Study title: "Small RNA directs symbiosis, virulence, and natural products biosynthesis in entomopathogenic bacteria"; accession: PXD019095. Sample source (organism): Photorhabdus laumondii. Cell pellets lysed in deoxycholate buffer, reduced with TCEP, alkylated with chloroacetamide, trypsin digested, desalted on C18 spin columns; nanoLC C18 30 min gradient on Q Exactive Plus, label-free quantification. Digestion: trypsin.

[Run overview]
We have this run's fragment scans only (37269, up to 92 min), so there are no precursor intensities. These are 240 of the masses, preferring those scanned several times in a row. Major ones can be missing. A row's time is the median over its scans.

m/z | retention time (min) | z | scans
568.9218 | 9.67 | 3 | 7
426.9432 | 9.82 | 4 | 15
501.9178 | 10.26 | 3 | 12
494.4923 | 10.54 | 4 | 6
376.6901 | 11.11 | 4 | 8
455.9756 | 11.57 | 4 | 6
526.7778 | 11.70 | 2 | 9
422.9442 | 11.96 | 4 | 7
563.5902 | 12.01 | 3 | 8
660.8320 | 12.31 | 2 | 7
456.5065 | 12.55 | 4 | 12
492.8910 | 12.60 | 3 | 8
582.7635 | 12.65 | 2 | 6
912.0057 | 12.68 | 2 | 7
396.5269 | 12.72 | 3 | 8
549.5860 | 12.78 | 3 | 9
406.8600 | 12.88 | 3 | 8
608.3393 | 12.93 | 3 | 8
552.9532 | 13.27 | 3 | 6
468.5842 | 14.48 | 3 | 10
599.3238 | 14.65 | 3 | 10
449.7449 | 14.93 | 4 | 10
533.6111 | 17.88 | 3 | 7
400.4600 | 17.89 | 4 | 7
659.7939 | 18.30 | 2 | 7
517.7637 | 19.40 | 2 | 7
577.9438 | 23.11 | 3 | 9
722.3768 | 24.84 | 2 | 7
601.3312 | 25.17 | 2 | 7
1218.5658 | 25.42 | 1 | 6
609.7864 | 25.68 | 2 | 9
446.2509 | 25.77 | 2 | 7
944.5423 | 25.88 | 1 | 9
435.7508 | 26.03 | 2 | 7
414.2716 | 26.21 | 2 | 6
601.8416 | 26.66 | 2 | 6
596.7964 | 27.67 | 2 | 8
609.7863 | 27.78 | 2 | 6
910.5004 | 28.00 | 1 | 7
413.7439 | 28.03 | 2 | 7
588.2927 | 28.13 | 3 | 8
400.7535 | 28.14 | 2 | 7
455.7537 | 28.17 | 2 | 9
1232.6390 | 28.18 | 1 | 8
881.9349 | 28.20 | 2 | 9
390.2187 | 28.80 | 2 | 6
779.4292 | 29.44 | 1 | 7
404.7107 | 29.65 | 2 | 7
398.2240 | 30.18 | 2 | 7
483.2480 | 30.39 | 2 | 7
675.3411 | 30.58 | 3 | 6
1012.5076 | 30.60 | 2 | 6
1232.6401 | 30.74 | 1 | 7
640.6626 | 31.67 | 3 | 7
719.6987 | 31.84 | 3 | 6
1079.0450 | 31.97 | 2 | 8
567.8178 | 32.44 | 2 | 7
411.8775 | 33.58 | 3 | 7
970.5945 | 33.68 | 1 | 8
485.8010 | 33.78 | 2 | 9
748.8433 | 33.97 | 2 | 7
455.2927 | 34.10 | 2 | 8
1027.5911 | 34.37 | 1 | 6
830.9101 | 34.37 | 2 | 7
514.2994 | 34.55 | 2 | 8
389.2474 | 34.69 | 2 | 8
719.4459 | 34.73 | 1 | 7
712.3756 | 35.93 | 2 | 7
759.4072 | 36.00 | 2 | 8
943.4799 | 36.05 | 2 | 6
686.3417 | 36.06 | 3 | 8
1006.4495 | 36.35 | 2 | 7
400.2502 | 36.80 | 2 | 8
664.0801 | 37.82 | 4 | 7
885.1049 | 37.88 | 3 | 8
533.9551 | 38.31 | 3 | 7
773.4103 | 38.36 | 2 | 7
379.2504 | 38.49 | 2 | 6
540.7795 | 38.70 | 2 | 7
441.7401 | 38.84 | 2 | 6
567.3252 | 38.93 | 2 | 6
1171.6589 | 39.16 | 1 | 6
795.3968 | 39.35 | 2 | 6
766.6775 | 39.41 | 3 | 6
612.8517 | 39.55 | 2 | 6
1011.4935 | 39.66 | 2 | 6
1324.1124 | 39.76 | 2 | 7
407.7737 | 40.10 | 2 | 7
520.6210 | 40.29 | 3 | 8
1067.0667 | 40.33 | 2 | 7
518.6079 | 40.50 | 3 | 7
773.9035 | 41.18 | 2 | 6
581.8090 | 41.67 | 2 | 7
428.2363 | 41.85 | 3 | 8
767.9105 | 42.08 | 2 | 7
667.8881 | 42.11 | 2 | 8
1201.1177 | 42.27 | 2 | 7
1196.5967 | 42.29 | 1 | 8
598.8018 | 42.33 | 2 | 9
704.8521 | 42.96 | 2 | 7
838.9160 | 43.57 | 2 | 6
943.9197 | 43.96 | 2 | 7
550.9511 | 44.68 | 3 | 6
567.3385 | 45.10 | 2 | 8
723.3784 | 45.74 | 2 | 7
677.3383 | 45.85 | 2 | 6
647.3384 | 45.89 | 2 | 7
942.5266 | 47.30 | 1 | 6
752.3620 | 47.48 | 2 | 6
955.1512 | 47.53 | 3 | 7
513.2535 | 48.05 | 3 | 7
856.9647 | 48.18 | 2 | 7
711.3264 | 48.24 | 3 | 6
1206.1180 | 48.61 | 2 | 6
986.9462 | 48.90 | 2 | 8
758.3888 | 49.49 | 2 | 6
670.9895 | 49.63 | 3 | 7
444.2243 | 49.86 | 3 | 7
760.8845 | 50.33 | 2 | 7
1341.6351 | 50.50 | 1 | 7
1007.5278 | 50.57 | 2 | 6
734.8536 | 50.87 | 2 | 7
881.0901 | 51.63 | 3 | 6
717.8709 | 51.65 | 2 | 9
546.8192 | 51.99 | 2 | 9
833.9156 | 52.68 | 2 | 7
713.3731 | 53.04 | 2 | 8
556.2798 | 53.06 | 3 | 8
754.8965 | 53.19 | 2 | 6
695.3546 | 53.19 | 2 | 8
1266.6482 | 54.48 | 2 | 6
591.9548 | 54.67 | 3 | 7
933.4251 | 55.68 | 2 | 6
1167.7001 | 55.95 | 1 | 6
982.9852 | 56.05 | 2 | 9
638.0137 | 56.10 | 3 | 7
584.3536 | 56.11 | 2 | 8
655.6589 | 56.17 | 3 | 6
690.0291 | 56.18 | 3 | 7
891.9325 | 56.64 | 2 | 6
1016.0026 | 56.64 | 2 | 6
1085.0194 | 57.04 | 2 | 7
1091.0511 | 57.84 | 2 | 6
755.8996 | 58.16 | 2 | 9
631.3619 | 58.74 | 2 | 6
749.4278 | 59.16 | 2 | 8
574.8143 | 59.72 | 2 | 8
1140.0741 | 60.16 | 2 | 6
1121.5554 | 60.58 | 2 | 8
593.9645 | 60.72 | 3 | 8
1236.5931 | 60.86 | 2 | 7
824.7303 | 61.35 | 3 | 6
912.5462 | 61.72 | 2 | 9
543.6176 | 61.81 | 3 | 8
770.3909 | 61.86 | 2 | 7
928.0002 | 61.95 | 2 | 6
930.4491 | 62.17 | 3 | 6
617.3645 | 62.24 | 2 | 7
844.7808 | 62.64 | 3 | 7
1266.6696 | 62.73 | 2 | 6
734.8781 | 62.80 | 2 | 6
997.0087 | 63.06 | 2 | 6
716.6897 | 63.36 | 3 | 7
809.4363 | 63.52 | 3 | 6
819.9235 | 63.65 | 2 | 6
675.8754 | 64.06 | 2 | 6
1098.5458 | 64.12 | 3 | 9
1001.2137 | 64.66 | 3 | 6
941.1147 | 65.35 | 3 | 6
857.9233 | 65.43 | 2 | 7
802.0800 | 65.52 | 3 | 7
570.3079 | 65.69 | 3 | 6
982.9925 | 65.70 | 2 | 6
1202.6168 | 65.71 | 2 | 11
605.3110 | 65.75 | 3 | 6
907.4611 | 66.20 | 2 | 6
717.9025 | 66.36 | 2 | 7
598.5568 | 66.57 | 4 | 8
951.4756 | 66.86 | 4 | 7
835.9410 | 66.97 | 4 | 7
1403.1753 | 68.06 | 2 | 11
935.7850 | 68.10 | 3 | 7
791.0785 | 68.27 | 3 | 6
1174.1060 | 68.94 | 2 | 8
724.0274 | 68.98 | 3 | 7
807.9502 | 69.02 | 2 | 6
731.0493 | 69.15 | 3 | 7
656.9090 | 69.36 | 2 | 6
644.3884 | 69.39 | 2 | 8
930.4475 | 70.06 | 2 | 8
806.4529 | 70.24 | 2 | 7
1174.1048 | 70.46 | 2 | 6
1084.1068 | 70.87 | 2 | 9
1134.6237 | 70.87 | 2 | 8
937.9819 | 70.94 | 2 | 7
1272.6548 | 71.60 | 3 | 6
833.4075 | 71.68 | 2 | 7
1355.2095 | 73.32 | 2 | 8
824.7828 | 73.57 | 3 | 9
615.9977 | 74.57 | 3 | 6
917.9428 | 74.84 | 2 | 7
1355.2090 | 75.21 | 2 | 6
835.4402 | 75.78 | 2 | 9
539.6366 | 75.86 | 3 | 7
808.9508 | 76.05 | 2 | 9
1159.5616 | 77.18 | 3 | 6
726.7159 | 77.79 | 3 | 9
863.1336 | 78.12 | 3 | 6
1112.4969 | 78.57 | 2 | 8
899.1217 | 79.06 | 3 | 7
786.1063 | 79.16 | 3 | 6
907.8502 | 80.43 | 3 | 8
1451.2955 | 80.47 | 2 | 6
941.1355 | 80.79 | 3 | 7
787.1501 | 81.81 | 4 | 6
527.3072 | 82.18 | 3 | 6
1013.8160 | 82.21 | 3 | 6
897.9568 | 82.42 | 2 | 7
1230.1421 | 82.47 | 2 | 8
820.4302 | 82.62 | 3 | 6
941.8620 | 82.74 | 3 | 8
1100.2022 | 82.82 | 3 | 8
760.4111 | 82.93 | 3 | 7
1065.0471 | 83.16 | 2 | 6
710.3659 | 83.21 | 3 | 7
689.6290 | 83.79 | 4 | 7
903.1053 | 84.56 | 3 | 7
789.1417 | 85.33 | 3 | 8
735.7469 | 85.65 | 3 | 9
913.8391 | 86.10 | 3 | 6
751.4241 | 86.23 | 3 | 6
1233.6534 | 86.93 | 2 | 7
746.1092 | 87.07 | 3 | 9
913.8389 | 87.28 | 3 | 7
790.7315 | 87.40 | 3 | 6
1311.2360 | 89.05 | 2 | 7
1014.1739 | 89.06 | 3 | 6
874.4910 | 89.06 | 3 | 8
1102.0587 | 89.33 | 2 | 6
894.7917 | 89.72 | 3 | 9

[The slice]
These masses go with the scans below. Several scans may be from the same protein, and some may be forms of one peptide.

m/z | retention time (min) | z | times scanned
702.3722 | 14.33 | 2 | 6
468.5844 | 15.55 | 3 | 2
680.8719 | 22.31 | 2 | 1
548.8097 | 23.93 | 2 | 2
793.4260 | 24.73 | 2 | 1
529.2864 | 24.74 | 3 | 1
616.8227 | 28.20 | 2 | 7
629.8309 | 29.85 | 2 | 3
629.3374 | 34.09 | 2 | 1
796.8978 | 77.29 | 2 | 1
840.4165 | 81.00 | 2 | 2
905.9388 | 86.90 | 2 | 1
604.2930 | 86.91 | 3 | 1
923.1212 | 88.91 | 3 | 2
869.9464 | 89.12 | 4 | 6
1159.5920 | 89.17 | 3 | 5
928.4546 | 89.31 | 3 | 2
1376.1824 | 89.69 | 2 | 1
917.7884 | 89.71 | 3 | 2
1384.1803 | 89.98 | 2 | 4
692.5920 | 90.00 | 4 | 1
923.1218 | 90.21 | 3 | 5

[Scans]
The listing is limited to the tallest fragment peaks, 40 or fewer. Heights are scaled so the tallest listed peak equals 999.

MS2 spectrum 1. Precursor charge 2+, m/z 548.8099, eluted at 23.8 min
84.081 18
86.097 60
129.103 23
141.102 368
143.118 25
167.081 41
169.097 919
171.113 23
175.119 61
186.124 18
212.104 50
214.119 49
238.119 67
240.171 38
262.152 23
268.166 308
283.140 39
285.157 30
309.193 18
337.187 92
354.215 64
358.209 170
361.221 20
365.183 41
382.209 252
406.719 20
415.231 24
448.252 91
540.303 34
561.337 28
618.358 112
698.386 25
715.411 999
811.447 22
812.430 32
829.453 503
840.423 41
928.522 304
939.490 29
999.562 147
Possible identities:
* PAVNPGISVSR - 90%
Interpreted peaks:
715.411	y7
169.097	b2
829.453	y8
141.102	a2
268.166	b3
928.522	y9
382.209	b4
358.209	y7^2
999.562	y10
618.358	y6
448.252	y4
354.215	a4
175.119	y1
86.097	Imm-L/I
212.104	NP internal
214.119	VN internal
365.183	b4-NH3
240.171	a3
812.430	y8-NH3
285.157	AVN internal
561.337	y5
698.386	y7-NH3
143.118	AV-CO internal
415.231	y8^2
262.152	y2
171.113	AV internal
811.447	y8-H2O
361.221	y3
406.719	y8-NH3^2
186.124	VN-CO internal

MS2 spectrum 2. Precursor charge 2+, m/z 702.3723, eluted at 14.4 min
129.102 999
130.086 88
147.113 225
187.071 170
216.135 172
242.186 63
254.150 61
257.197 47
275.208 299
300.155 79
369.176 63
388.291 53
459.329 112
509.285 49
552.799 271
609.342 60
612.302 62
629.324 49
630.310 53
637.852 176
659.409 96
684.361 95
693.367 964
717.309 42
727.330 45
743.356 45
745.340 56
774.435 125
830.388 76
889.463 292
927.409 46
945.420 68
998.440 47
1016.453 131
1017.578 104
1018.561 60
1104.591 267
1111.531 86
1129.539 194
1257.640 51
Possible identities:
* EGISKDDAEALKK - 99%
Source protein: Large ribosomal subunit protein bL12 (rplL, Q7N9A5)
Interpreted peaks:
129.102	y1-H2O
693.367	precursor-H2O^2
275.208	y2
889.463	y8
552.799	y10^2
1104.591	y10
147.113	y1
1129.539	b11
637.852	y12^2
216.135	SK internal
187.071	b2
1016.453	b10
774.435	y7
459.329	y4
659.409	y6
130.086	y1-NH3
1111.531	b11-H2O
300.155	b3
945.420	b9
242.186	LK internal
369.176	b4-H2O
612.302	b6-H2O
609.342	y11^2
745.340	b7
388.291	y3
630.310	b6
1257.640	b12
629.324	b12^2
509.285	y9^2
998.440	b10-H2O
257.197	y2-H2O
927.409	b9-H2O
727.330	b7-H2O

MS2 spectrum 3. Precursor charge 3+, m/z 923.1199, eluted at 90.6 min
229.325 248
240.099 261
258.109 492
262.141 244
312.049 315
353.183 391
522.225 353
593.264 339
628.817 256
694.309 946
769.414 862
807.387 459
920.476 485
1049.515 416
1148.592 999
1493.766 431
Possible identities:
* EQILDAVATM(ox)SVMDVVELITAMEDK - 65%
* EQILDAVATMSVM(ox)DVVELITAMEDK - 20%
Localization is not certain.
Source protein: Large ribosomal subunit protein bL12 (rplL, Q7N9A5)
Interpreted peaks (top candidate):
1148.592	y10
694.309	y6
769.414	b7
258.109	b2
920.476	y8
807.387	y7
1049.515	y9
353.183	b3-H2O
522.225	y4
593.264	y5
240.099	b2-H2O
262.141	y2

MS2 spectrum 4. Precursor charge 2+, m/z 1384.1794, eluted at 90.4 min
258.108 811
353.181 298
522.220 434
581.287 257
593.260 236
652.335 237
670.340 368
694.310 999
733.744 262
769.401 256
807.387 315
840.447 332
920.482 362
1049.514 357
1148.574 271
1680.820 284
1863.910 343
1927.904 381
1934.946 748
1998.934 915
Possible identities:
* EQILDAVATMSVM(ox)DVVELITAMEDK - 65%
* EQILDAVATM(ox)SVMDVVELITAMEDK - 20%
Localization is not certain.
Source protein: Large ribosomal subunit protein bL12 (rplL, Q7N9A5)
Interpreted peaks (top candidate):
694.310	y6
1998.934	y18
258.108	b2
1934.946	y18-CH4SO
522.220	y4
1927.904	y17
670.340	b6
920.482	y8
1049.514	y9
1863.910	y17-CH4SO
840.447	b8
807.387	y7
353.181	b3-H2O
1148.574	y10
581.287	b5-H2O
769.401	b7
652.335	b6-H2O
593.260	y5

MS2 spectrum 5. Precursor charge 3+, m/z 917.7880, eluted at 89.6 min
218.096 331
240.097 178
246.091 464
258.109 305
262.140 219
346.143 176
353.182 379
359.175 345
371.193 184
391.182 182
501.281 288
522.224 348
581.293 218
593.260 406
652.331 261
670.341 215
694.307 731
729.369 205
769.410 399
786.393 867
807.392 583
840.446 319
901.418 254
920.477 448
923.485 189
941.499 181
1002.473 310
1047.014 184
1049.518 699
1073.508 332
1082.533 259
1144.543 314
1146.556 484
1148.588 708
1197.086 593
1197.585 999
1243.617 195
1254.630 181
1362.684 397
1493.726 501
Possible identities:
* EQILDAVATMSVMDVVELITAMEDK - 99%
Source protein: Large ribosomal subunit protein bL12 (rplL, Q7N9A5)
Interpreted peaks:
694.307	y6
1148.588	y10
1049.518	y9
807.392	y7
1493.726	y13
920.477	y8
593.260	y5
769.410	b7
1362.684	y12
353.182	b3-H2O
522.224	y4
840.446	b8
258.109	b2
652.331	b6-H2O
262.140	y2
581.293	b5-H2O
670.341	b6
923.485	b9-H2O
371.193	b3
391.182	y3
941.499	b9
240.097	b2-H2O
346.143	VMD internal

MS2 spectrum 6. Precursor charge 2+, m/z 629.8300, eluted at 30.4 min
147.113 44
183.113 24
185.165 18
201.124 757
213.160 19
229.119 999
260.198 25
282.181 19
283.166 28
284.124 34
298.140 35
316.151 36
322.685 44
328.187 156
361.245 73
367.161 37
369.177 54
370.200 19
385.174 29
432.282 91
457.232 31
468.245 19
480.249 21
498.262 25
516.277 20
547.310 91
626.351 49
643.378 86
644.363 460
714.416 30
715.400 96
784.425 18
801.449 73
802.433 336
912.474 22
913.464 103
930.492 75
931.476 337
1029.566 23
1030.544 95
Possible identities:
* DLVESAPN(deam)ATLK - 99%
Source protein: Large ribosomal subunit protein bL12 (rplL, Q7N9A5)
Interpreted peaks:
229.119	b2
201.124	a2
644.363	y6
931.476	y9
802.433	y8
328.187	b3
913.464	y9-H2O
715.400	y7
1030.544	y10
547.310	y5
432.282	y4
361.245	y3
626.351	y6-H2O
322.685	y6^2
147.113	y1
316.151	VES internal
298.140	VES-H2O internal
284.124	APN(deam) internal
457.232	b4
385.174	ESAP internal
260.198	y2
498.262	PN(deam)ATL internal
213.160	LV internal
185.165	LV-CO internal
784.425	y8-H2O

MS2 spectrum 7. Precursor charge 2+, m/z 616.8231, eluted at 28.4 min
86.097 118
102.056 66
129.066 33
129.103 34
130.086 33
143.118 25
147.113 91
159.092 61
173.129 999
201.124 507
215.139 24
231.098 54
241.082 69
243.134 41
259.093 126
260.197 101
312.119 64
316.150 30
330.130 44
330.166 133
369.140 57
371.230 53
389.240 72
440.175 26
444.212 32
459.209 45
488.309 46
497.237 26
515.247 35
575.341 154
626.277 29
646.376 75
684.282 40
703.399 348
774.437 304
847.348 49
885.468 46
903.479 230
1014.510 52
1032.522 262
Possible identities:
* SLEEAGASVEIK - 99%
Source protein: Large ribosomal subunit protein bL12 (rplL, Q7N9A5)
Interpreted peaks:
173.129	a2
201.124	b2
703.399	y7
774.437	y8
1032.522	y10
903.479	y9
575.341	y5
330.166	b3
259.093	EE internal
86.097	Imm-L/I
260.197	y2
147.113	y1
646.376	y6
389.240	y3
241.082	EE-H2O internal
102.056	Imm-E
312.119	EEA-H2O internal
231.098	EE-CO internal
371.230	y3-H2O
1014.510	y10-H2O
885.468	y9-H2O
488.309	y4
459.209	b4
330.130	EEA internal
243.134	LE internal
129.103	y1-H2O
129.066	AG internal
130.086	y1-NH3
316.150	SVE internal
215.139	LE-CO internal

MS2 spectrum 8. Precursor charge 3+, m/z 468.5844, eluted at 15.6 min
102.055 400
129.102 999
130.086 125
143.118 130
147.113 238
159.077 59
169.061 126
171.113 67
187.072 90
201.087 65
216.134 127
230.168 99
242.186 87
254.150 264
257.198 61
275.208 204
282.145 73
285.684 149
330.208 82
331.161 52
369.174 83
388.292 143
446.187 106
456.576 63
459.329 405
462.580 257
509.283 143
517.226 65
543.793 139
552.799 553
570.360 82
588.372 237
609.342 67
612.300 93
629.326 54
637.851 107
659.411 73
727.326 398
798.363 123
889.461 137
Same neutral mass as scan 2, at another charge. The peaks in common include scan 2's y3, y4, y6, y8, y9^2, y10^2, y11^2 and y12^2.
Possible identities:
* EGISKDDAEALKK - 99%
Source protein: Large ribosomal subunit protein bL12 (rplL, Q7N9A5)
Interpreted peaks:
129.102	y1-H2O
552.799	y10^2
459.329	y4
102.055	a1
727.326	b7-H2O
462.580	precursor-H2O^3
147.113	y1
588.372	y5
275.208	y2
285.684	y5-H2O^2
509.283	y9^2
388.292	y3
543.793	y10-H2O^2
889.461	y8
143.118	GI-CO internal
216.134	SK internal
169.061	b2-H2O
130.086	y1-NH3
798.363	b8-H2O
637.851	y12^2
446.187	SKDD internal
230.168	y4^2
612.300	b6-H2O
187.072	b2
242.186	LK internal
369.174	b4-H2O
330.208	y6^2
570.360	y5-H2O
282.145	b3-H2O
659.411	y6
171.113	GI internal
609.342	y11^2
201.087	AE internal
257.198	y2-H2O
159.077	a2
629.326	b12^2
331.161	SKD internal

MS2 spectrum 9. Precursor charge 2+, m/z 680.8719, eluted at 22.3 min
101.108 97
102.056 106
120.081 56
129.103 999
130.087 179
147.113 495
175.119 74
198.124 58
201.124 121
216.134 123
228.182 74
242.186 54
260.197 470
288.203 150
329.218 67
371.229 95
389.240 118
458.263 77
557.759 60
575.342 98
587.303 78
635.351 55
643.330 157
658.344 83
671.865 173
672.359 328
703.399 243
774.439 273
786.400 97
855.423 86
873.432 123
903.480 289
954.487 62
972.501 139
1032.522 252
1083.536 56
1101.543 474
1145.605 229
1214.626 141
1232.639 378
Against scan 7, the neutral mass is about 128.10 Da heavier. The peaks in common include that scan's y1, y2, y3, y5, y7, y8, y9 and y10. Moved by the same mass: that scan's b2 to 329.218 (b3 here), b3 to 458.263 (b4 here), b4 to 587.303 (b5 here).
Possible identities:
* KSLEEAGASVEIK - 99%
Source protein: Large ribosomal subunit protein bL12 (rplL, Q7N9A5)
Interpreted peaks:
129.103	y1-H2O
147.113	y1
1101.543	b11
260.197	y2
1232.639	y12
672.359	precursor-NH3^2
903.480	y9
774.439	y8
1032.522	y10
703.399	y7
1145.605	y11
130.087	y1-NH3
671.865	precursor-H2O^2
1214.626	b12
972.501	b10
216.134	b2
873.432	b9
201.124	SL internal
389.240	y3
102.056	Imm-E
575.342	y5
786.400	b8
101.108	a1
371.229	y3-H2O
855.423	b9-H2O
658.344	b6
587.303	b5
458.263	b4
329.218	b3
954.487	b10-H2O
198.124	b2-H2O
1083.536	b11-H2O
242.186	y2-H2O

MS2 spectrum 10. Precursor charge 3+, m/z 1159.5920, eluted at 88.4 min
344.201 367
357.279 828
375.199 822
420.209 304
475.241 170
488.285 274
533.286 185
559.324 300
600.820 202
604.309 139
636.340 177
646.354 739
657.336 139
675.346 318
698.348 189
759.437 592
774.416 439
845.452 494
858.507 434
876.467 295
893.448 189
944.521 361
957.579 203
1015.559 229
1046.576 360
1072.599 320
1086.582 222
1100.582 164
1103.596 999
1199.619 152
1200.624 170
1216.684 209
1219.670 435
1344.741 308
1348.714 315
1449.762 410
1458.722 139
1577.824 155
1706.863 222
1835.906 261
Possible identities:
* FGVSAAAAVAVAAGGAAEAVEEQTEFDVVLSAIGGNK - 99%
Source protein: Large ribosomal subunit protein bL12 (rplL, Q7N9A5)
Interpreted peaks:
375.199	y4
646.354	y7
759.437	y8
845.452	b10
774.416	b9
1219.670	y12
858.507	y9
1449.762	y14
944.521	b11
1072.599	y11
675.346	b8
1348.714	y13
559.324	y6
488.285	y5
1835.906	y17
1015.559	b12
1706.863	y16
957.579	y10
1577.824	y15
604.309	b7
657.336	b8-H2O

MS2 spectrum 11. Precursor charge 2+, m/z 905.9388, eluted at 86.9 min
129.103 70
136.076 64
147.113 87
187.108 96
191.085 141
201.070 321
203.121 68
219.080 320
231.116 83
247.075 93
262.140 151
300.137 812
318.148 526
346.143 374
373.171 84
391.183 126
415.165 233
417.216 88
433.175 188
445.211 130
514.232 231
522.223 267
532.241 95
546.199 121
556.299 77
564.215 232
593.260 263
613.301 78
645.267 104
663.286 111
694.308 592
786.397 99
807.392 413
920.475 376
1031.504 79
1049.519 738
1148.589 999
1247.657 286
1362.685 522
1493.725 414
Against scan 5, this peptide measures about 940.48 Da lighter. Shared peaks include scan 5's y5, y6, y7, y8, y9, y10, y12 and y13.
Possible identities:
* MSVMDVVELITAMEDK - 99%
Source protein: Large ribosomal subunit protein bL12 (rplL, Q7N9A5)
Interpreted peaks:
1148.589	y10
300.137	b3-H2O
1049.519	y9
694.308	y6
318.148	b3
1362.685	y12
1493.725	y13
807.392	y7
920.475	y8
346.143	VMD internal
201.070	b2-H2O
219.080	b2
1247.657	y11
522.223	y4
593.260	y5
564.215	b5
433.175	SVMD internal
262.140	y2
191.085	a2
445.211	VMDV internal
391.183	y3
663.286	b6
187.108	SV internal
247.075	MD internal
417.216	ITAM internal
147.113	y1
373.171	y3-H2O
231.116	VM internal
1031.504	y9-H2O
129.103	y1-H2O
203.121	VM-CO internal

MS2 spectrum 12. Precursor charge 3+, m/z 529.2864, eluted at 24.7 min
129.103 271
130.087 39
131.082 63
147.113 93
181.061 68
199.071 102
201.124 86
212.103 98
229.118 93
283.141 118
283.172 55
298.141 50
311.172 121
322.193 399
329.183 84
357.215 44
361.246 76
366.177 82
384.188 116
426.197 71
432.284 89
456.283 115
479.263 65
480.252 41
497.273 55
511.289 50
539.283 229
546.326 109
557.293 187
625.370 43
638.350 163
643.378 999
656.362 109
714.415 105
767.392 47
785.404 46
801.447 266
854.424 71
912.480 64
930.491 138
Against scan 6, the neutral mass is about 327.19 Da heavier. Shared peaks include scan 6's y1, y3 and y4.
Possible identities:
* EAKDLVESAPNATLK - 99%
Source protein: Large ribosomal subunit protein bL12 (rplL, Q7N9A5)
Interpreted peaks:
643.378	y6
322.193	y6^2
129.103	y1-H2O
801.447	y8
539.283	b5-H2O
557.293	b5
638.350	b6-H2O
930.491	y9
311.172	b3-H2O
283.141	APN internal
384.188	PNAT internal
456.283	KDLV internal
546.326	y5
656.362	b6
714.415	y7
212.103	PN internal
147.113	y1
229.118	DL internal
432.284	y4
201.124	DL-CO internal
329.183	b3
361.246	y3
854.424	b8-H2O
426.197	b4-H2O
912.480	y9-H2O
497.273	PNATL internal
767.392	b7-H2O
785.404	b7
357.215	KDL internal
625.370	y6-H2O
130.087	y1-NH3

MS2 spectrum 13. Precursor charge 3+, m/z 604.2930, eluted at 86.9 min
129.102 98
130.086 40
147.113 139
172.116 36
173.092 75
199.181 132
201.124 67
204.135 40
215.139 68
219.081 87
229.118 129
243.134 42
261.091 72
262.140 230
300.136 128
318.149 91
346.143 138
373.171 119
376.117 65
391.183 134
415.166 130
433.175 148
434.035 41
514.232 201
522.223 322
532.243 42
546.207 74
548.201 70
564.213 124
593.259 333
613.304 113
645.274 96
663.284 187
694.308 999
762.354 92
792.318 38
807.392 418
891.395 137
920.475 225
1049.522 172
The same neutral mass as scan 11, at another charge and at about the same time. The peaks in common include scan 11's y2, y3, y4, y5, y6, y7, y8 and y9.
Possible identities:
* MSVMDVVELITAMEDK - 99%
Source protein: Large ribosomal subunit protein bL12 (rplL, Q7N9A5)
Interpreted peaks:
694.308	y6
807.392	y7
593.259	y5
522.223	y4
262.140	y2
920.475	y8
663.284	b6
1049.522	y9
433.175	SVMD internal
147.113	y1
346.143	VMD internal
891.395	b8
391.183	y3
229.118	VE internal
300.136	b3-H2O
564.213	b5
373.171	y3-H2O
129.102	y1-H2O
645.274	b6-H2O
762.354	b7
318.149	b3
219.081	b2
173.092	TA internal
546.207	b5-H2O
261.091	ME internal
215.139	IT internal
201.124	VE-CO internal
376.117	MED internal
243.134	EL internal
130.086	y1-NH3

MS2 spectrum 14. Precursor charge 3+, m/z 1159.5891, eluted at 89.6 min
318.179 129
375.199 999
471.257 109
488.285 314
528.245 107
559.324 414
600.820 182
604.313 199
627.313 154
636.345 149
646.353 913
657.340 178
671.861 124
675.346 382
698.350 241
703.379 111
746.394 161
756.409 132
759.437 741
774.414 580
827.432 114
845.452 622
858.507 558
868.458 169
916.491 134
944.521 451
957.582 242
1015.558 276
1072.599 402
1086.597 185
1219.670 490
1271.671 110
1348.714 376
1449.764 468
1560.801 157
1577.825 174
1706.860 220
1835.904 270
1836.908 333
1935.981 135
Same precursor as scan 10. The peaks in common include that scan's y10, y11, y12, y13, y14, y15, y16 and y17.
Possible identities:
* FGVSAAAAVAVAAGGAAEAVEEQTEFDVVLSAIGGNK - 99%
Source protein: Large ribosomal subunit protein bL12 (rplL, Q7N9A5)
Interpreted peaks:
375.199	y4
646.353	y7
759.437	y8
845.452	b10
774.414	b9
858.507	y9
1219.670	y12
1449.764	y14
944.521	b11
559.324	y6
1072.599	y11
675.346	b8
1348.714	y13
1836.908	y17 iso1
488.285	y5
1015.558	b12
1835.904	y17
957.582	y10
1706.860	y16
604.313	b7
1086.597	b13
657.340	b8-H2O
1577.825	y15
1560.801	y15-NH3
756.409	b9-H2O
318.179	y3
1271.671	b16
471.257	y5-NH3

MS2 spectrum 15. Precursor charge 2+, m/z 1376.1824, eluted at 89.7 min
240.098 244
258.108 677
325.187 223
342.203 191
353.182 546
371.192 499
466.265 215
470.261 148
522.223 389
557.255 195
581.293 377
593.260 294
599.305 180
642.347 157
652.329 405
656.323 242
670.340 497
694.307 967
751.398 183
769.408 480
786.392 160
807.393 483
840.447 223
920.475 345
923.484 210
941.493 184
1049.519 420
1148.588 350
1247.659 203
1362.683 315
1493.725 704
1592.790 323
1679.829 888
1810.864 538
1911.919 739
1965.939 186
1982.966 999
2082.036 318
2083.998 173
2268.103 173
Same neutral mass as scan 5, at another charge and at about the same time. The peaks in common include that scan's y5, y6, y7, y8, y9, y10, y12 and y13.
Possible identities:
* EQILDAVATMSVMDVVELITAMEDK - 99%
Source protein: Large ribosomal subunit protein bL12 (rplL, Q7N9A5)
Interpreted peaks:
1982.966	y18
694.307	y6
1679.829	y15
1911.919	y17
1493.725	y13
258.108	b2
353.182	b3-H2O
1810.864	y16
371.192	b3
670.340	b6
807.393	y7
769.408	b7
1049.519	y9
652.329	b6-H2O
522.223	y4
581.293	b5-H2O
1148.588	y10
920.475	y8
1592.790	y14
2082.036	y19
1362.683	y12
593.260	y5
240.098	b2-H2O
840.447	b8
466.265	b4-H2O
923.484	b9-H2O
1247.659	y11
342.203	ILD internal
1965.939	y18-NH3
941.493	b9
751.398	b7-H2O
599.305	b5
642.347	a6
470.261	QILD internal

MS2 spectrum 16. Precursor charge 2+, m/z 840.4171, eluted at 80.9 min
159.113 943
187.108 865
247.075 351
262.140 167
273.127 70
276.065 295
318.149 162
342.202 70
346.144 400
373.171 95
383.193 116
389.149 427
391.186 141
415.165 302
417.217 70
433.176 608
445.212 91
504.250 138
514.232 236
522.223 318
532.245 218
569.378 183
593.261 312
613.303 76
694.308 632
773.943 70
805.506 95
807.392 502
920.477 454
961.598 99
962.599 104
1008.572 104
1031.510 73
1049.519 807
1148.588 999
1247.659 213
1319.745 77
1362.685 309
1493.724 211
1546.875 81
Against scan 13, this peptide measures about 131.04 Da lighter. Recurring here: that scan's y2, y3, y4, y5, y6, y7, y8 and y9. Shifted by that mass: that scan's b3 to 187.108 (b2 here), b5 to 433.176 (b4 here), b6 to 532.245 (b5 here).
Possible identities:
* SVMDVVELITAMEDK - 99%
Source protein: Large ribosomal subunit protein bL12 (rplL, Q7N9A5)
Interpreted peaks:
1148.588	y10
159.113	a2
187.108	b2
1049.519	y9
694.308	y6
433.176	b4
807.392	y7
920.477	y8
346.144	VMD internal
247.075	MD internal
522.223	y4
593.261	y5
1362.685	y12
415.165	b4-H2O
514.232	b5-H2O
532.245	b5
1247.659	y11
1493.724	y13
262.140	y2
318.149	b3
391.186	y3
504.250	a5
373.171	y3-H2O
445.212	VMDV internal
613.303	b6-H2O
1031.510	y9-H2O
417.217	ITAM internal
342.202	VEL internal

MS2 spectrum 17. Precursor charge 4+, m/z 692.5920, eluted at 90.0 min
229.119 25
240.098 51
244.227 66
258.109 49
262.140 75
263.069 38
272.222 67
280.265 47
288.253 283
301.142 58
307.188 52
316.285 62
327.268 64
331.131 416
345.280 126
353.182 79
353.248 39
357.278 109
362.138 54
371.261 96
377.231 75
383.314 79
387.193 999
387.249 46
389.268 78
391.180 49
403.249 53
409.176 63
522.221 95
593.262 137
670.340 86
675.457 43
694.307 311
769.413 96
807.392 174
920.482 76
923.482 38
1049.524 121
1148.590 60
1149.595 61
Against scan 15, this peptide measures about 15.99 Da heavier. Recurring here: that scan's b7, y4, y5, y6, y7, y8, y9 and y10.
Possible identities:
* EQILDAVATM(ox)SVMDVVELITAMEDK - 55%
* EQILDAVATMSVM(ox)DVVELITAMEDK - 45%
Localization is not certain.
Source protein: Large ribosomal subunit protein bL12 (rplL, Q7N9A5)
Interpreted peaks (top candidate):
694.307	y6
807.392	y7
593.262	y5
1049.524	y9
769.413	b7
522.221	y4
670.340	b6
353.182	b3-H2O
920.482	y8
262.140	y2
1149.595	y10 iso1
1148.590	y10
240.098	b2-H2O
258.109	b2
391.180	y3
923.482	b9-H2O

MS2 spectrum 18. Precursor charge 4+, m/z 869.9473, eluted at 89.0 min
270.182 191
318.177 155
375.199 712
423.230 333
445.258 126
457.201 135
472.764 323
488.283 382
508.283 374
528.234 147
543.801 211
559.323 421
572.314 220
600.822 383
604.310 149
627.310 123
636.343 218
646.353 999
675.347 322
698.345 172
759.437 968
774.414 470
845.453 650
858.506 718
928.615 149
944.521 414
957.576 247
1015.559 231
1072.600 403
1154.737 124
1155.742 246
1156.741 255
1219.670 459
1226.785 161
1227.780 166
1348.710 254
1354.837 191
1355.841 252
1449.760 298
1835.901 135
The same neutral mass as scan 10, in a different charge state. Recurring here: scan 10's y8, y9, y10, y11, y12, y13, y14 and y17.
Possible identities:
* FGVSAAAAVAVAAGGAAEAVEEQTEFDVVLSAIGGNK - 99%
Source protein: Large ribosomal subunit protein bL12 (rplL, Q7N9A5)
Interpreted peaks:
646.353	y7
759.437	y8
858.506	y9
375.199	y4
845.453	b10
774.414	b9
1219.670	y12
559.323	y6
944.521	b11
1072.600	y11
488.283	y5
675.347	b8
1449.760	y14
1348.710	y13
957.576	y10
1015.559	b12
270.182	VAV internal
318.177	y3
604.310	b7
1835.901	y17

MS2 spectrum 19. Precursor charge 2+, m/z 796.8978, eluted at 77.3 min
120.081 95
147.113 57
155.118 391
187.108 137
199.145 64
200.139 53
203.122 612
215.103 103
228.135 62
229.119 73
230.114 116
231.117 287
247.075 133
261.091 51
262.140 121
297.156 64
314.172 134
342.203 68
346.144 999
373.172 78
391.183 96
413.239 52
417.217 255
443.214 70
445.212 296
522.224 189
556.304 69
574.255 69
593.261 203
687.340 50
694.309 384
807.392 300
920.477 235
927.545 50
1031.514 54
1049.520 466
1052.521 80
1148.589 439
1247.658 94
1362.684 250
Compared with scan 16, this peptide measures about 87.04 Da lighter. The peaks in common include that scan's y5, y6, y7, y8, y9, y10, y11 and y12. Moved by the same mass: that scan's b3 to 231.117 (b2 here), b4 to 346.144 (b3 here), b5 to 445.212 (b4 here).
Possible identities:
* VMDVVELITAMEDK - 99%
Source protein: Large ribosomal subunit protein bL12 (rplL, Q7N9A5)
Interpreted peaks:
346.144	b3
203.122	a2
1049.520	y9
1148.589	y10
694.309	y6
807.392	y7
445.212	b4
231.117	b2
417.217	a4
1362.684	y12
920.477	y8
593.261	y5
522.224	y4
187.108	DV-CO internal
314.172	DVV internal
247.075	MD internal
262.140	y2
215.103	DV internal
391.183	y3
1247.658	y11
373.172	y3-H2O
229.119	VE internal
443.214	DVVE internal
342.203	VEL internal
199.145	VV internal
147.113	y1
1031.514	y9-H2O
261.091	ME internal

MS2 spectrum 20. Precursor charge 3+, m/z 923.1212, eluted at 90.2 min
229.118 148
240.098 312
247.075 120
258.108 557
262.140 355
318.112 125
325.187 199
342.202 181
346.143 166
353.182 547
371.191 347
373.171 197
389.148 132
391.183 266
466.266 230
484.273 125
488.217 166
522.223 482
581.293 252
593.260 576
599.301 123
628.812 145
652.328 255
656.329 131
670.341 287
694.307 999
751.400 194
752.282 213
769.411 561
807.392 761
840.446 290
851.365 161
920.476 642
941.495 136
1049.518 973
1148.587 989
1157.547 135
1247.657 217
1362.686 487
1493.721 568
Compared with scan 15, the neutral mass is about 15.99 Da heavier. Recurring here: that scan's y6, y7, y8, y9, y10, y11, y12 and y13.
Possible identities:
* EQILDAVATM(ox)SVMDVVELITAMEDK - 98%
Source protein: Large ribosomal subunit protein bL12 (rplL, Q7N9A5)
Interpreted peaks:
694.307	y6
1148.587	y10
1049.518	y9
807.392	y7
920.476	y8
593.260	y5
1493.721	y13
769.411	b7
258.108	b2
353.182	b3-H2O
1362.686	y12
522.223	y4
262.140	y2
371.191	b3
240.098	b2-H2O
840.446	b8
670.341	b6
391.183	y3
652.328	b6-H2O
581.293	b5-H2O
466.266	b4-H2O
1247.657	y11
373.171	y3-H2O
751.400	b7-H2O
342.202	ILD internal
346.143	VMD internal
229.118	LD internal
941.495	b9
1157.547	b11-H2O
484.273	b4
599.301	b5
247.075	MD internal

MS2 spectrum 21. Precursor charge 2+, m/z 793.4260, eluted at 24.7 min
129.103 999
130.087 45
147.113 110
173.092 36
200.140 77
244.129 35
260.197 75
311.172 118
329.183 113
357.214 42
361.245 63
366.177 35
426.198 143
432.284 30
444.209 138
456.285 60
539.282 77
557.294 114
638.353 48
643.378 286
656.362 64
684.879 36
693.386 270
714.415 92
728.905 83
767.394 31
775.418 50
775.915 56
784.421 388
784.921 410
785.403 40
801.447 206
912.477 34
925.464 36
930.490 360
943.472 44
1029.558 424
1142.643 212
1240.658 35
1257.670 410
The same neutral mass as scan 12, at another charge and at about the same time. Shared peaks include scan 12's b7, y1, y3, y4, y6, y7, y8 and y9.
Possible identities:
* EAKDLVESAPNATLK - 99%
Source protein: Large ribosomal subunit protein bL12 (rplL, Q7N9A5)
Interpreted peaks:
129.103	y1-H2O
1029.558	y10
784.921	precursor-H2O^2 iso1
1257.670	y12
784.421	precursor-H2O^2
930.490	y9
643.378	y6
693.386	y13^2
1142.643	y11
801.447	y8
426.198	b4-H2O
444.209	b4
311.172	b3-H2O
557.294	b5
329.183	b3
147.113	y1
714.415	y7
728.905	y14^2
200.140	AK internal
539.282	b5-H2O
260.197	y2
656.362	b6
361.245	y3
456.285	KDLV internal
638.353	b6-H2O
130.087	y1-NH3
943.472	b9
357.214	KDL internal
785.403	b7
173.092	a2
925.464	b9-H2O
684.879	y13-NH3^2
244.129	KD internal
912.477	y9-H2O
767.394	b7-H2O
432.284	y4

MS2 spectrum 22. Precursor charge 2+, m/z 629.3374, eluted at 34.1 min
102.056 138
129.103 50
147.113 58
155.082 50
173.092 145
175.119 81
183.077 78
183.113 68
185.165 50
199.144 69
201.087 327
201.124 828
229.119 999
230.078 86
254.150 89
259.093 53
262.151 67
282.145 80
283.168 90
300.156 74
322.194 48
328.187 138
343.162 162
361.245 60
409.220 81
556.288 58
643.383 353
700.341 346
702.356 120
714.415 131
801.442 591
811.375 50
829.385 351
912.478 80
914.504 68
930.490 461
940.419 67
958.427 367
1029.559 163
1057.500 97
Against scan 6, the neutral mass is about 0.99 Da lighter. Recurring here: that scan's b2, b3, y1 and y3. Moved by the same mass, divided by the ion's charge: scan 6's y6 to 643.383, y6^2 to 322.194, y7 to 714.415, y8 to 801.442, y9 to 930.490.
Possible identities:
* DLVESAPNATLK - 99%
Source protein: Large ribosomal subunit protein bL12 (rplL, Q7N9A5)
Interpreted peaks:
229.119	b2
201.124	a2
801.442	y8
930.490	y9
643.383	y6
1029.559	y10
173.092	AT internal
328.187	b3
102.056	Imm-E
714.415	y7
912.478	y9-H2O
361.245	y3
147.113	y1
129.103	y1-H2O
155.082	AT-H2O internal
322.194	y6^2
Likely interfering peptide: EAVEEGSFFSR, charge 2, m/z 629.29; its peaks: y1 175.119, b2 201.087, y2 262.151, b3 300.156, y3 409.220, y4 556.288, y6 700.341, y7 829.385, y8 958.427, y9 1057.500

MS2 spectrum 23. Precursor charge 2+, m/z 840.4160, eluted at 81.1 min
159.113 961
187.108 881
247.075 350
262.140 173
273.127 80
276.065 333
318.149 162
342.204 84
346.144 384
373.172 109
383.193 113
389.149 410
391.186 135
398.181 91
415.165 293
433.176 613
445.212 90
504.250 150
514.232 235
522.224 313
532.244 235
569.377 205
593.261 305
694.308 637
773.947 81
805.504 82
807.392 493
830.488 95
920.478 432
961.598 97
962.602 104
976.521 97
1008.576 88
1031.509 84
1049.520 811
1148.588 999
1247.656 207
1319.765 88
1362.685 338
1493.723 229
The same precursor as scan 16 and at about the same time. Recurring here: that scan's y6, y7, y8, y9, y10, y11, y12 and y13.
Possible identities:
* SVMDVVELITAMEDK - 99%
Source protein: Large ribosomal subunit protein bL12 (rplL, Q7N9A5)
Interpreted peaks:
1148.588	y10
159.113	a2
187.108	b2
1049.520	y9
694.308	y6
433.176	b4
807.392	y7
920.478	y8
346.144	VMD internal
247.075	MD internal
1362.685	y12
522.224	y4
593.261	y5
415.165	b4-H2O
514.232	b5-H2O
532.244	b5
1493.723	y13
1247.656	y11
262.140	y2
318.149	b3
504.250	a5
391.186	y3
373.172	y3-H2O
445.212	VMDV internal
1031.509	y9-H2O
342.204	VEL internal

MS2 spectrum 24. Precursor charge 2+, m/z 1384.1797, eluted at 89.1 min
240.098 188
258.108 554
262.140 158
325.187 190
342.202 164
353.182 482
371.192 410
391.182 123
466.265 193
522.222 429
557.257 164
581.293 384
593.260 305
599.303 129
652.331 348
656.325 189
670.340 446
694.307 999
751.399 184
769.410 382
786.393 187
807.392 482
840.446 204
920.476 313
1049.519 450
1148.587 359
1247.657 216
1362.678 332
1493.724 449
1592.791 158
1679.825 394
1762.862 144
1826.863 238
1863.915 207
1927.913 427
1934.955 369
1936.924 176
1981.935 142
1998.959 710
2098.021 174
The same neutral mass as scan 20, at another charge. Recurring here: scan 20's y6, y7, y8, y9, y10, y11, y12 and y13.
Possible identities:
* EQILDAVATM(ox)SVMDVVELITAMEDK - 99%
Source protein: Large ribosomal subunit protein bL12 (rplL, Q7N9A5)
Interpreted peaks:
694.307	y6
1998.959	y18
258.108	b2
353.182	b3-H2O
807.392	y7
1049.519	y9
1493.724	y13
670.340	b6
522.222	y4
1927.913	y17
371.192	b3
1679.825	y15
581.293	b5-H2O
769.410	b7
1934.955	y18-CH4SO
1148.587	y10
652.331	b6-H2O
1362.678	y12
920.476	y8
593.260	y5
1826.863	y16
1247.657	y11
1863.915	y17-CH4SO
840.446	b8
466.265	b4-H2O
240.098	b2-H2O
751.399	b7-H2O
2098.021	y19
342.202	ILD internal
1592.791	y14
262.140	y2
1762.862	y16-CH4SO
599.303	b5
391.182	y3

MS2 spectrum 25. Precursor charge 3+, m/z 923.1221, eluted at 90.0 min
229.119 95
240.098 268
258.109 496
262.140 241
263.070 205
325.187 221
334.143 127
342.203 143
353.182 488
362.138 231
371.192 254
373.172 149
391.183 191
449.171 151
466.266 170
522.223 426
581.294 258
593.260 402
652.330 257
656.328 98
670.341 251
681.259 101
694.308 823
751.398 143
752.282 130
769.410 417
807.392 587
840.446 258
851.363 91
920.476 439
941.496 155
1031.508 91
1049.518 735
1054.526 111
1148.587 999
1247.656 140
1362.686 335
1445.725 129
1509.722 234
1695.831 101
The same neutral mass as scan 24, in a different charge state. A modification may sit on another residue here, which would move the fragments between the two sites. Recurring here: that scan's y5, y6, y7, y8, y9, y10, y11 and y12.
Possible identities:
* EQILDAVATMSVM(ox)DVVELITAMEDK - 98%
Source protein: Large ribosomal subunit protein bL12 (rplL, Q7N9A5)
Interpreted peaks:
1148.587	y10
694.308	y6
1049.518	y9
807.392	y7
258.109	b2
353.182	b3-H2O
920.476	y8
522.223	y4
769.410	b7
593.260	y5
1362.686	y12
240.098	b2-H2O
840.446	b8
581.294	b5-H2O
652.330	b6-H2O
371.192	b3
670.341	b6
262.140	y2
1509.722	y13
362.138	VM(ox)D internal
263.070	M(ox)D internal
391.183	y3
466.266	b4-H2O
941.496	b9
449.171	SVM(ox)D internal
373.172	y3-H2O
751.398	b7-H2O
342.203	ILD internal
1247.656	y11
1445.725	y13-CH4SO
334.143	SVM(ox) internal
1054.526	b10-H2O
1695.831	y15
229.119	LD internal
1031.508	y9-H2O

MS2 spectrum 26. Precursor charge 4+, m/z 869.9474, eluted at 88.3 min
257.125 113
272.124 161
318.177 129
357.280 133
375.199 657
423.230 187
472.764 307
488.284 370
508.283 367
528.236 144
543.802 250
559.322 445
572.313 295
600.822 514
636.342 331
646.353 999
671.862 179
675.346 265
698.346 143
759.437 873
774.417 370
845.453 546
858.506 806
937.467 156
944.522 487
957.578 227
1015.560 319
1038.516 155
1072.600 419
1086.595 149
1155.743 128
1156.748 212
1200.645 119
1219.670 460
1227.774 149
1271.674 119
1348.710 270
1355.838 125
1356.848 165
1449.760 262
The same precursor as scan 18. Recurring here: that scan's y7, y8, y9, y10, y11, y12, y13 and y14.
Possible identities:
* FGVSAAAAVAVAAGGAAEAVEEQTEFDVVLSAIGGNK - 99%
Source protein: Large ribosomal subunit protein bL12 (rplL, Q7N9A5)
Interpreted peaks:
646.353	y7
759.437	y8
858.506	y9
375.199	y4
845.453	b10
944.522	b11
1219.670	y12
559.322	y6
1072.600	y11
488.284	y5
774.417	b9
1015.560	b12
1348.710	y13
675.346	b8
1449.760	y14
957.578	y10
272.124	AAE internal
1086.595	b13
318.177	y3
1271.674	b16
1200.645	b15
257.125	AAGG internal

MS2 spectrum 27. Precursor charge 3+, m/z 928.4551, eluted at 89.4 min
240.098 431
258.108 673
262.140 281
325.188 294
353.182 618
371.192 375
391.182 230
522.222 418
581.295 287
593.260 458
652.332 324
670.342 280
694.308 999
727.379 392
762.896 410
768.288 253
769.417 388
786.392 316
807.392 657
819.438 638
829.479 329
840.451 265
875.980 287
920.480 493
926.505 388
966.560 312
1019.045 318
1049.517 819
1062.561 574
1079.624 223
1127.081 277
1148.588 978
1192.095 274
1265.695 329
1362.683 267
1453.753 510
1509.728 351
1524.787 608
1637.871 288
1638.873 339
Against scan 24, this peptide measures about 16.00 Da heavier. The peaks in common include scan 24's y4, y5, y6, y7, y8, y9, y10 and y12. Moved by the same mass: scan 24's y13 to 1509.728.
Possible identities:
* EQILDAVATM(ox)SVM(ox)DVVELITAMEDK - 99%
Source protein: Large ribosomal subunit protein bL12 (rplL, Q7N9A5)
Interpreted peaks:
694.308	y6
1148.588	y10
1049.517	y9
258.108	b2
807.392	y7
353.182	b3-H2O
920.480	y8
593.260	y5
240.098	b2-H2O
522.222	y4
371.192	b3
1509.728	y13
652.332	b6-H2O
581.295	b5-H2O
262.140	y2
670.342	b6
1362.683	y12
840.451	b8
391.182	y3
Likely interfering peptide: VSTDEESGQTIIAGMGELHLDVLVDR, charge 3, m/z 928.80; its peaks: y7 829.479, y9 1079.624, y11 1265.695, y13 1453.753, y14 1524.787, y15 1637.871

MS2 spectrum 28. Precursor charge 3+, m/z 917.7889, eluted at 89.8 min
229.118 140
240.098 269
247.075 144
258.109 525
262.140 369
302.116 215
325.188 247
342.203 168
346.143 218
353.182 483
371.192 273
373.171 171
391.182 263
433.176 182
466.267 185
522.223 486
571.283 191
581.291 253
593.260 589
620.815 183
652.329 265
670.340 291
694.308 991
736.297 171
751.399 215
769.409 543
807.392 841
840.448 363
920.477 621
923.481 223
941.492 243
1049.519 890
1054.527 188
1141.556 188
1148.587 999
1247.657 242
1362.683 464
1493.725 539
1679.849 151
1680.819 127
The same precursor as scan 5 and at about the same time. Recurring here: scan 5's y5, y6, y7, y8, y9, y10, y12 and y13.
Possible identities:
* EQILDAVATMSVMDVVELITAMEDK - 99%
Source protein: Large ribosomal subunit protein bL12 (rplL, Q7N9A5)
Interpreted peaks:
1148.587	y10
694.308	y6
1049.519	y9
807.392	y7
920.477	y8
593.260	y5
769.409	b7
1493.725	y13
258.109	b2
522.223	y4
353.182	b3-H2O
1362.683	y12
262.140	y2
840.448	b8
670.340	b6
371.192	b3
240.098	b2-H2O
652.329	b6-H2O
391.182	y3
581.291	b5-H2O
941.492	b9
1247.657	y11
923.481	b9-H2O
346.143	VMD internal
751.399	b7-H2O
1054.527	b10-H2O
1141.556	b11-H2O
466.267	b4-H2O
433.176	SVMD internal
373.171	y3-H2O
342.203	ILD internal
247.075	MD internal
229.118	LD internal

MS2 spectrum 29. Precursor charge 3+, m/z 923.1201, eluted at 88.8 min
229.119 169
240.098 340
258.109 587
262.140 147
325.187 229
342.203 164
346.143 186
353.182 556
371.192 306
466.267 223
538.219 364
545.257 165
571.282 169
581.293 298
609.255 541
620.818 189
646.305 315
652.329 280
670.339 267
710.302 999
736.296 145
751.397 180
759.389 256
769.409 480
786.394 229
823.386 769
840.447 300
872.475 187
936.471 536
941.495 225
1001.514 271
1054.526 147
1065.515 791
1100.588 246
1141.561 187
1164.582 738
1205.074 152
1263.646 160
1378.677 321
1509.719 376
The same precursor as scan 20. A modification may sit on another residue here, which would move the fragments between the two sites. Recurring here: scan 20's b2, b3, b6, b7, b8, b9 and y2.
Possible identities:
* EQILDAVATMSVMDVVELITAM(ox)EDK - 99%
Source protein: Large ribosomal subunit protein bL12 (rplL, Q7N9A5)
Interpreted peaks:
710.302	y6
1065.515	y9
823.386	y7
1164.582	y10
258.109	b2
353.182	b3-H2O
609.255	y5
936.471	y8
769.409	b7
1509.719	y13
538.219	y4
240.098	b2-H2O
1378.677	y12
646.305	y6-CH4SO
371.192	b3
840.447	b8
581.293	b5-H2O
652.329	b6-H2O
1001.514	y9-CH4SO
670.339	b6
759.389	y7-CH4SO
1100.588	y10-CH4SO
941.495	b9
466.267	b4-H2O
1141.561	b11-H2O
872.475	y8-CH4SO
346.143	VMD internal
751.397	b7-H2O
229.119	LD internal
545.257	y5-CH4SO
342.203	ILD internal
1263.646	y11
1054.526	b10-H2O
262.140	y2

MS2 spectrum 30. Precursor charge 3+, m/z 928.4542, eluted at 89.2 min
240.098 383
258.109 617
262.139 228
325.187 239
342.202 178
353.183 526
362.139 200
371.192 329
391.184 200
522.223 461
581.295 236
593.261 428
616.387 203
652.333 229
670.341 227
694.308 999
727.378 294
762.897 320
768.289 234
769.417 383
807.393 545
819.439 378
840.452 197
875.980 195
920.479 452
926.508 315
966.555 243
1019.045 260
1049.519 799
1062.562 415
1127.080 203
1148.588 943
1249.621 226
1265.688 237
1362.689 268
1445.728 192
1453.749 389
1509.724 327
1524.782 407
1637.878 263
Same precursor as scan 27 and at about the same time. Shared peaks include scan 27's y5, y6, y7, y8, y9, y10, y12 and y13.
Possible identities:
* EQILDAVATM(ox)SVM(ox)DVVELITAMEDK - 99%
Source protein: Large ribosomal subunit protein bL12 (rplL, Q7N9A5)
Interpreted peaks:
694.308	y6
1148.588	y10
1049.519	y9
258.109	b2
807.393	y7
353.183	b3-H2O
522.223	y4
920.479	y8
593.261	y5
769.417	b7
240.098	b2-H2O
371.192	b3
1509.724	y13
1362.689	y12
581.295	b5-H2O
652.333	b6-H2O
262.139	y2
670.341	b6
391.184	y3
362.139	VM(ox)D internal
840.452	b8
1445.728	y13-CH4SO
342.202	ILD internal
Likely interfering peptide: VSTDEESGQTIIAGMGELHLDVLVDR, charge 3, m/z 928.80; its peaks: y11 1265.688, y13 1453.749, y14 1524.782, y15 1637.878

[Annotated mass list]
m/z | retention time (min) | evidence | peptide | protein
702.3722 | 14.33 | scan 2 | EGISKDDAEALKK | rplL
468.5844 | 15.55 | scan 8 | EGISKDDAEALKK | rplL
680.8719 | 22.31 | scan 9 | KSLEEAGASVEIK | rplL
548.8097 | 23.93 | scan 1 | PAVNPGISVSR | -
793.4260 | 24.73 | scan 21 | EAKDLVESAPNATLK | rplL
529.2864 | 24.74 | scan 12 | EAKDLVESAPNATLK | rplL
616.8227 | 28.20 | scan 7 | SLEEAGASVEIK | rplL
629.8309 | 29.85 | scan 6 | DLVESAPN(deam)ATLK | rplL
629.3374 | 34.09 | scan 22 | DLVESAPNATLK | rplL
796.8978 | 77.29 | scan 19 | VMDVVELITAMEDK | rplL
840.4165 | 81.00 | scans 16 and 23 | SVMDVVELITAMEDK | rplL
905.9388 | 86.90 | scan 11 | MSVMDVVELITAMEDK | rplL
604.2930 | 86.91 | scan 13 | MSVMDVVELITAMEDK | rplL
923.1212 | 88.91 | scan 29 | EQILDAVATMSVMDVVELITAM(ox)EDK | rplL
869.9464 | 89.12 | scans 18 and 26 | FGVSAAAAVAVAAGGAAEAVEEQTEFDVVLSAIGGNK | rplL
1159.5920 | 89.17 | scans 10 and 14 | FGVSAAAAVAVAAGGAAEAVEEQTEFDVVLSAIGGNK | rplL
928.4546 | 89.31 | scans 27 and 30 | EQILDAVATM(ox)SVM(ox)DVVELITAMEDK | rplL
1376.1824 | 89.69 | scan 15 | EQILDAVATMSVMDVVELITAMEDK | rplL
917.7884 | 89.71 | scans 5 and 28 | EQILDAVATMSVMDVVELITAMEDK | rplL
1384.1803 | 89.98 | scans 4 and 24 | EQILDAVATM(ox)SVMDVVELITAMEDK | rplL
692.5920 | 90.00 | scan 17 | EQILDAVATM(ox)SVMDVVELITAMEDK (site uncertain) | rplL
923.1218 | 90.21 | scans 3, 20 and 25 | EQILDAVATMSVM(ox)DVVELITAMEDK | rplL

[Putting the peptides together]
- Scans 2, 3, 4, 5, 6, 7, 8, 9, 10, 11, 12, 13, 14, 15, 16, 17, 18, 19, 20, 21, 22, 23, 24, 25, 26, 27, 28, 29 and 30: 10 peptides of Large ribosomal subunit protein bL12 (rplL, Q7N9A5). These scans cover residues 6-67 and 84-123 of its 123 residues.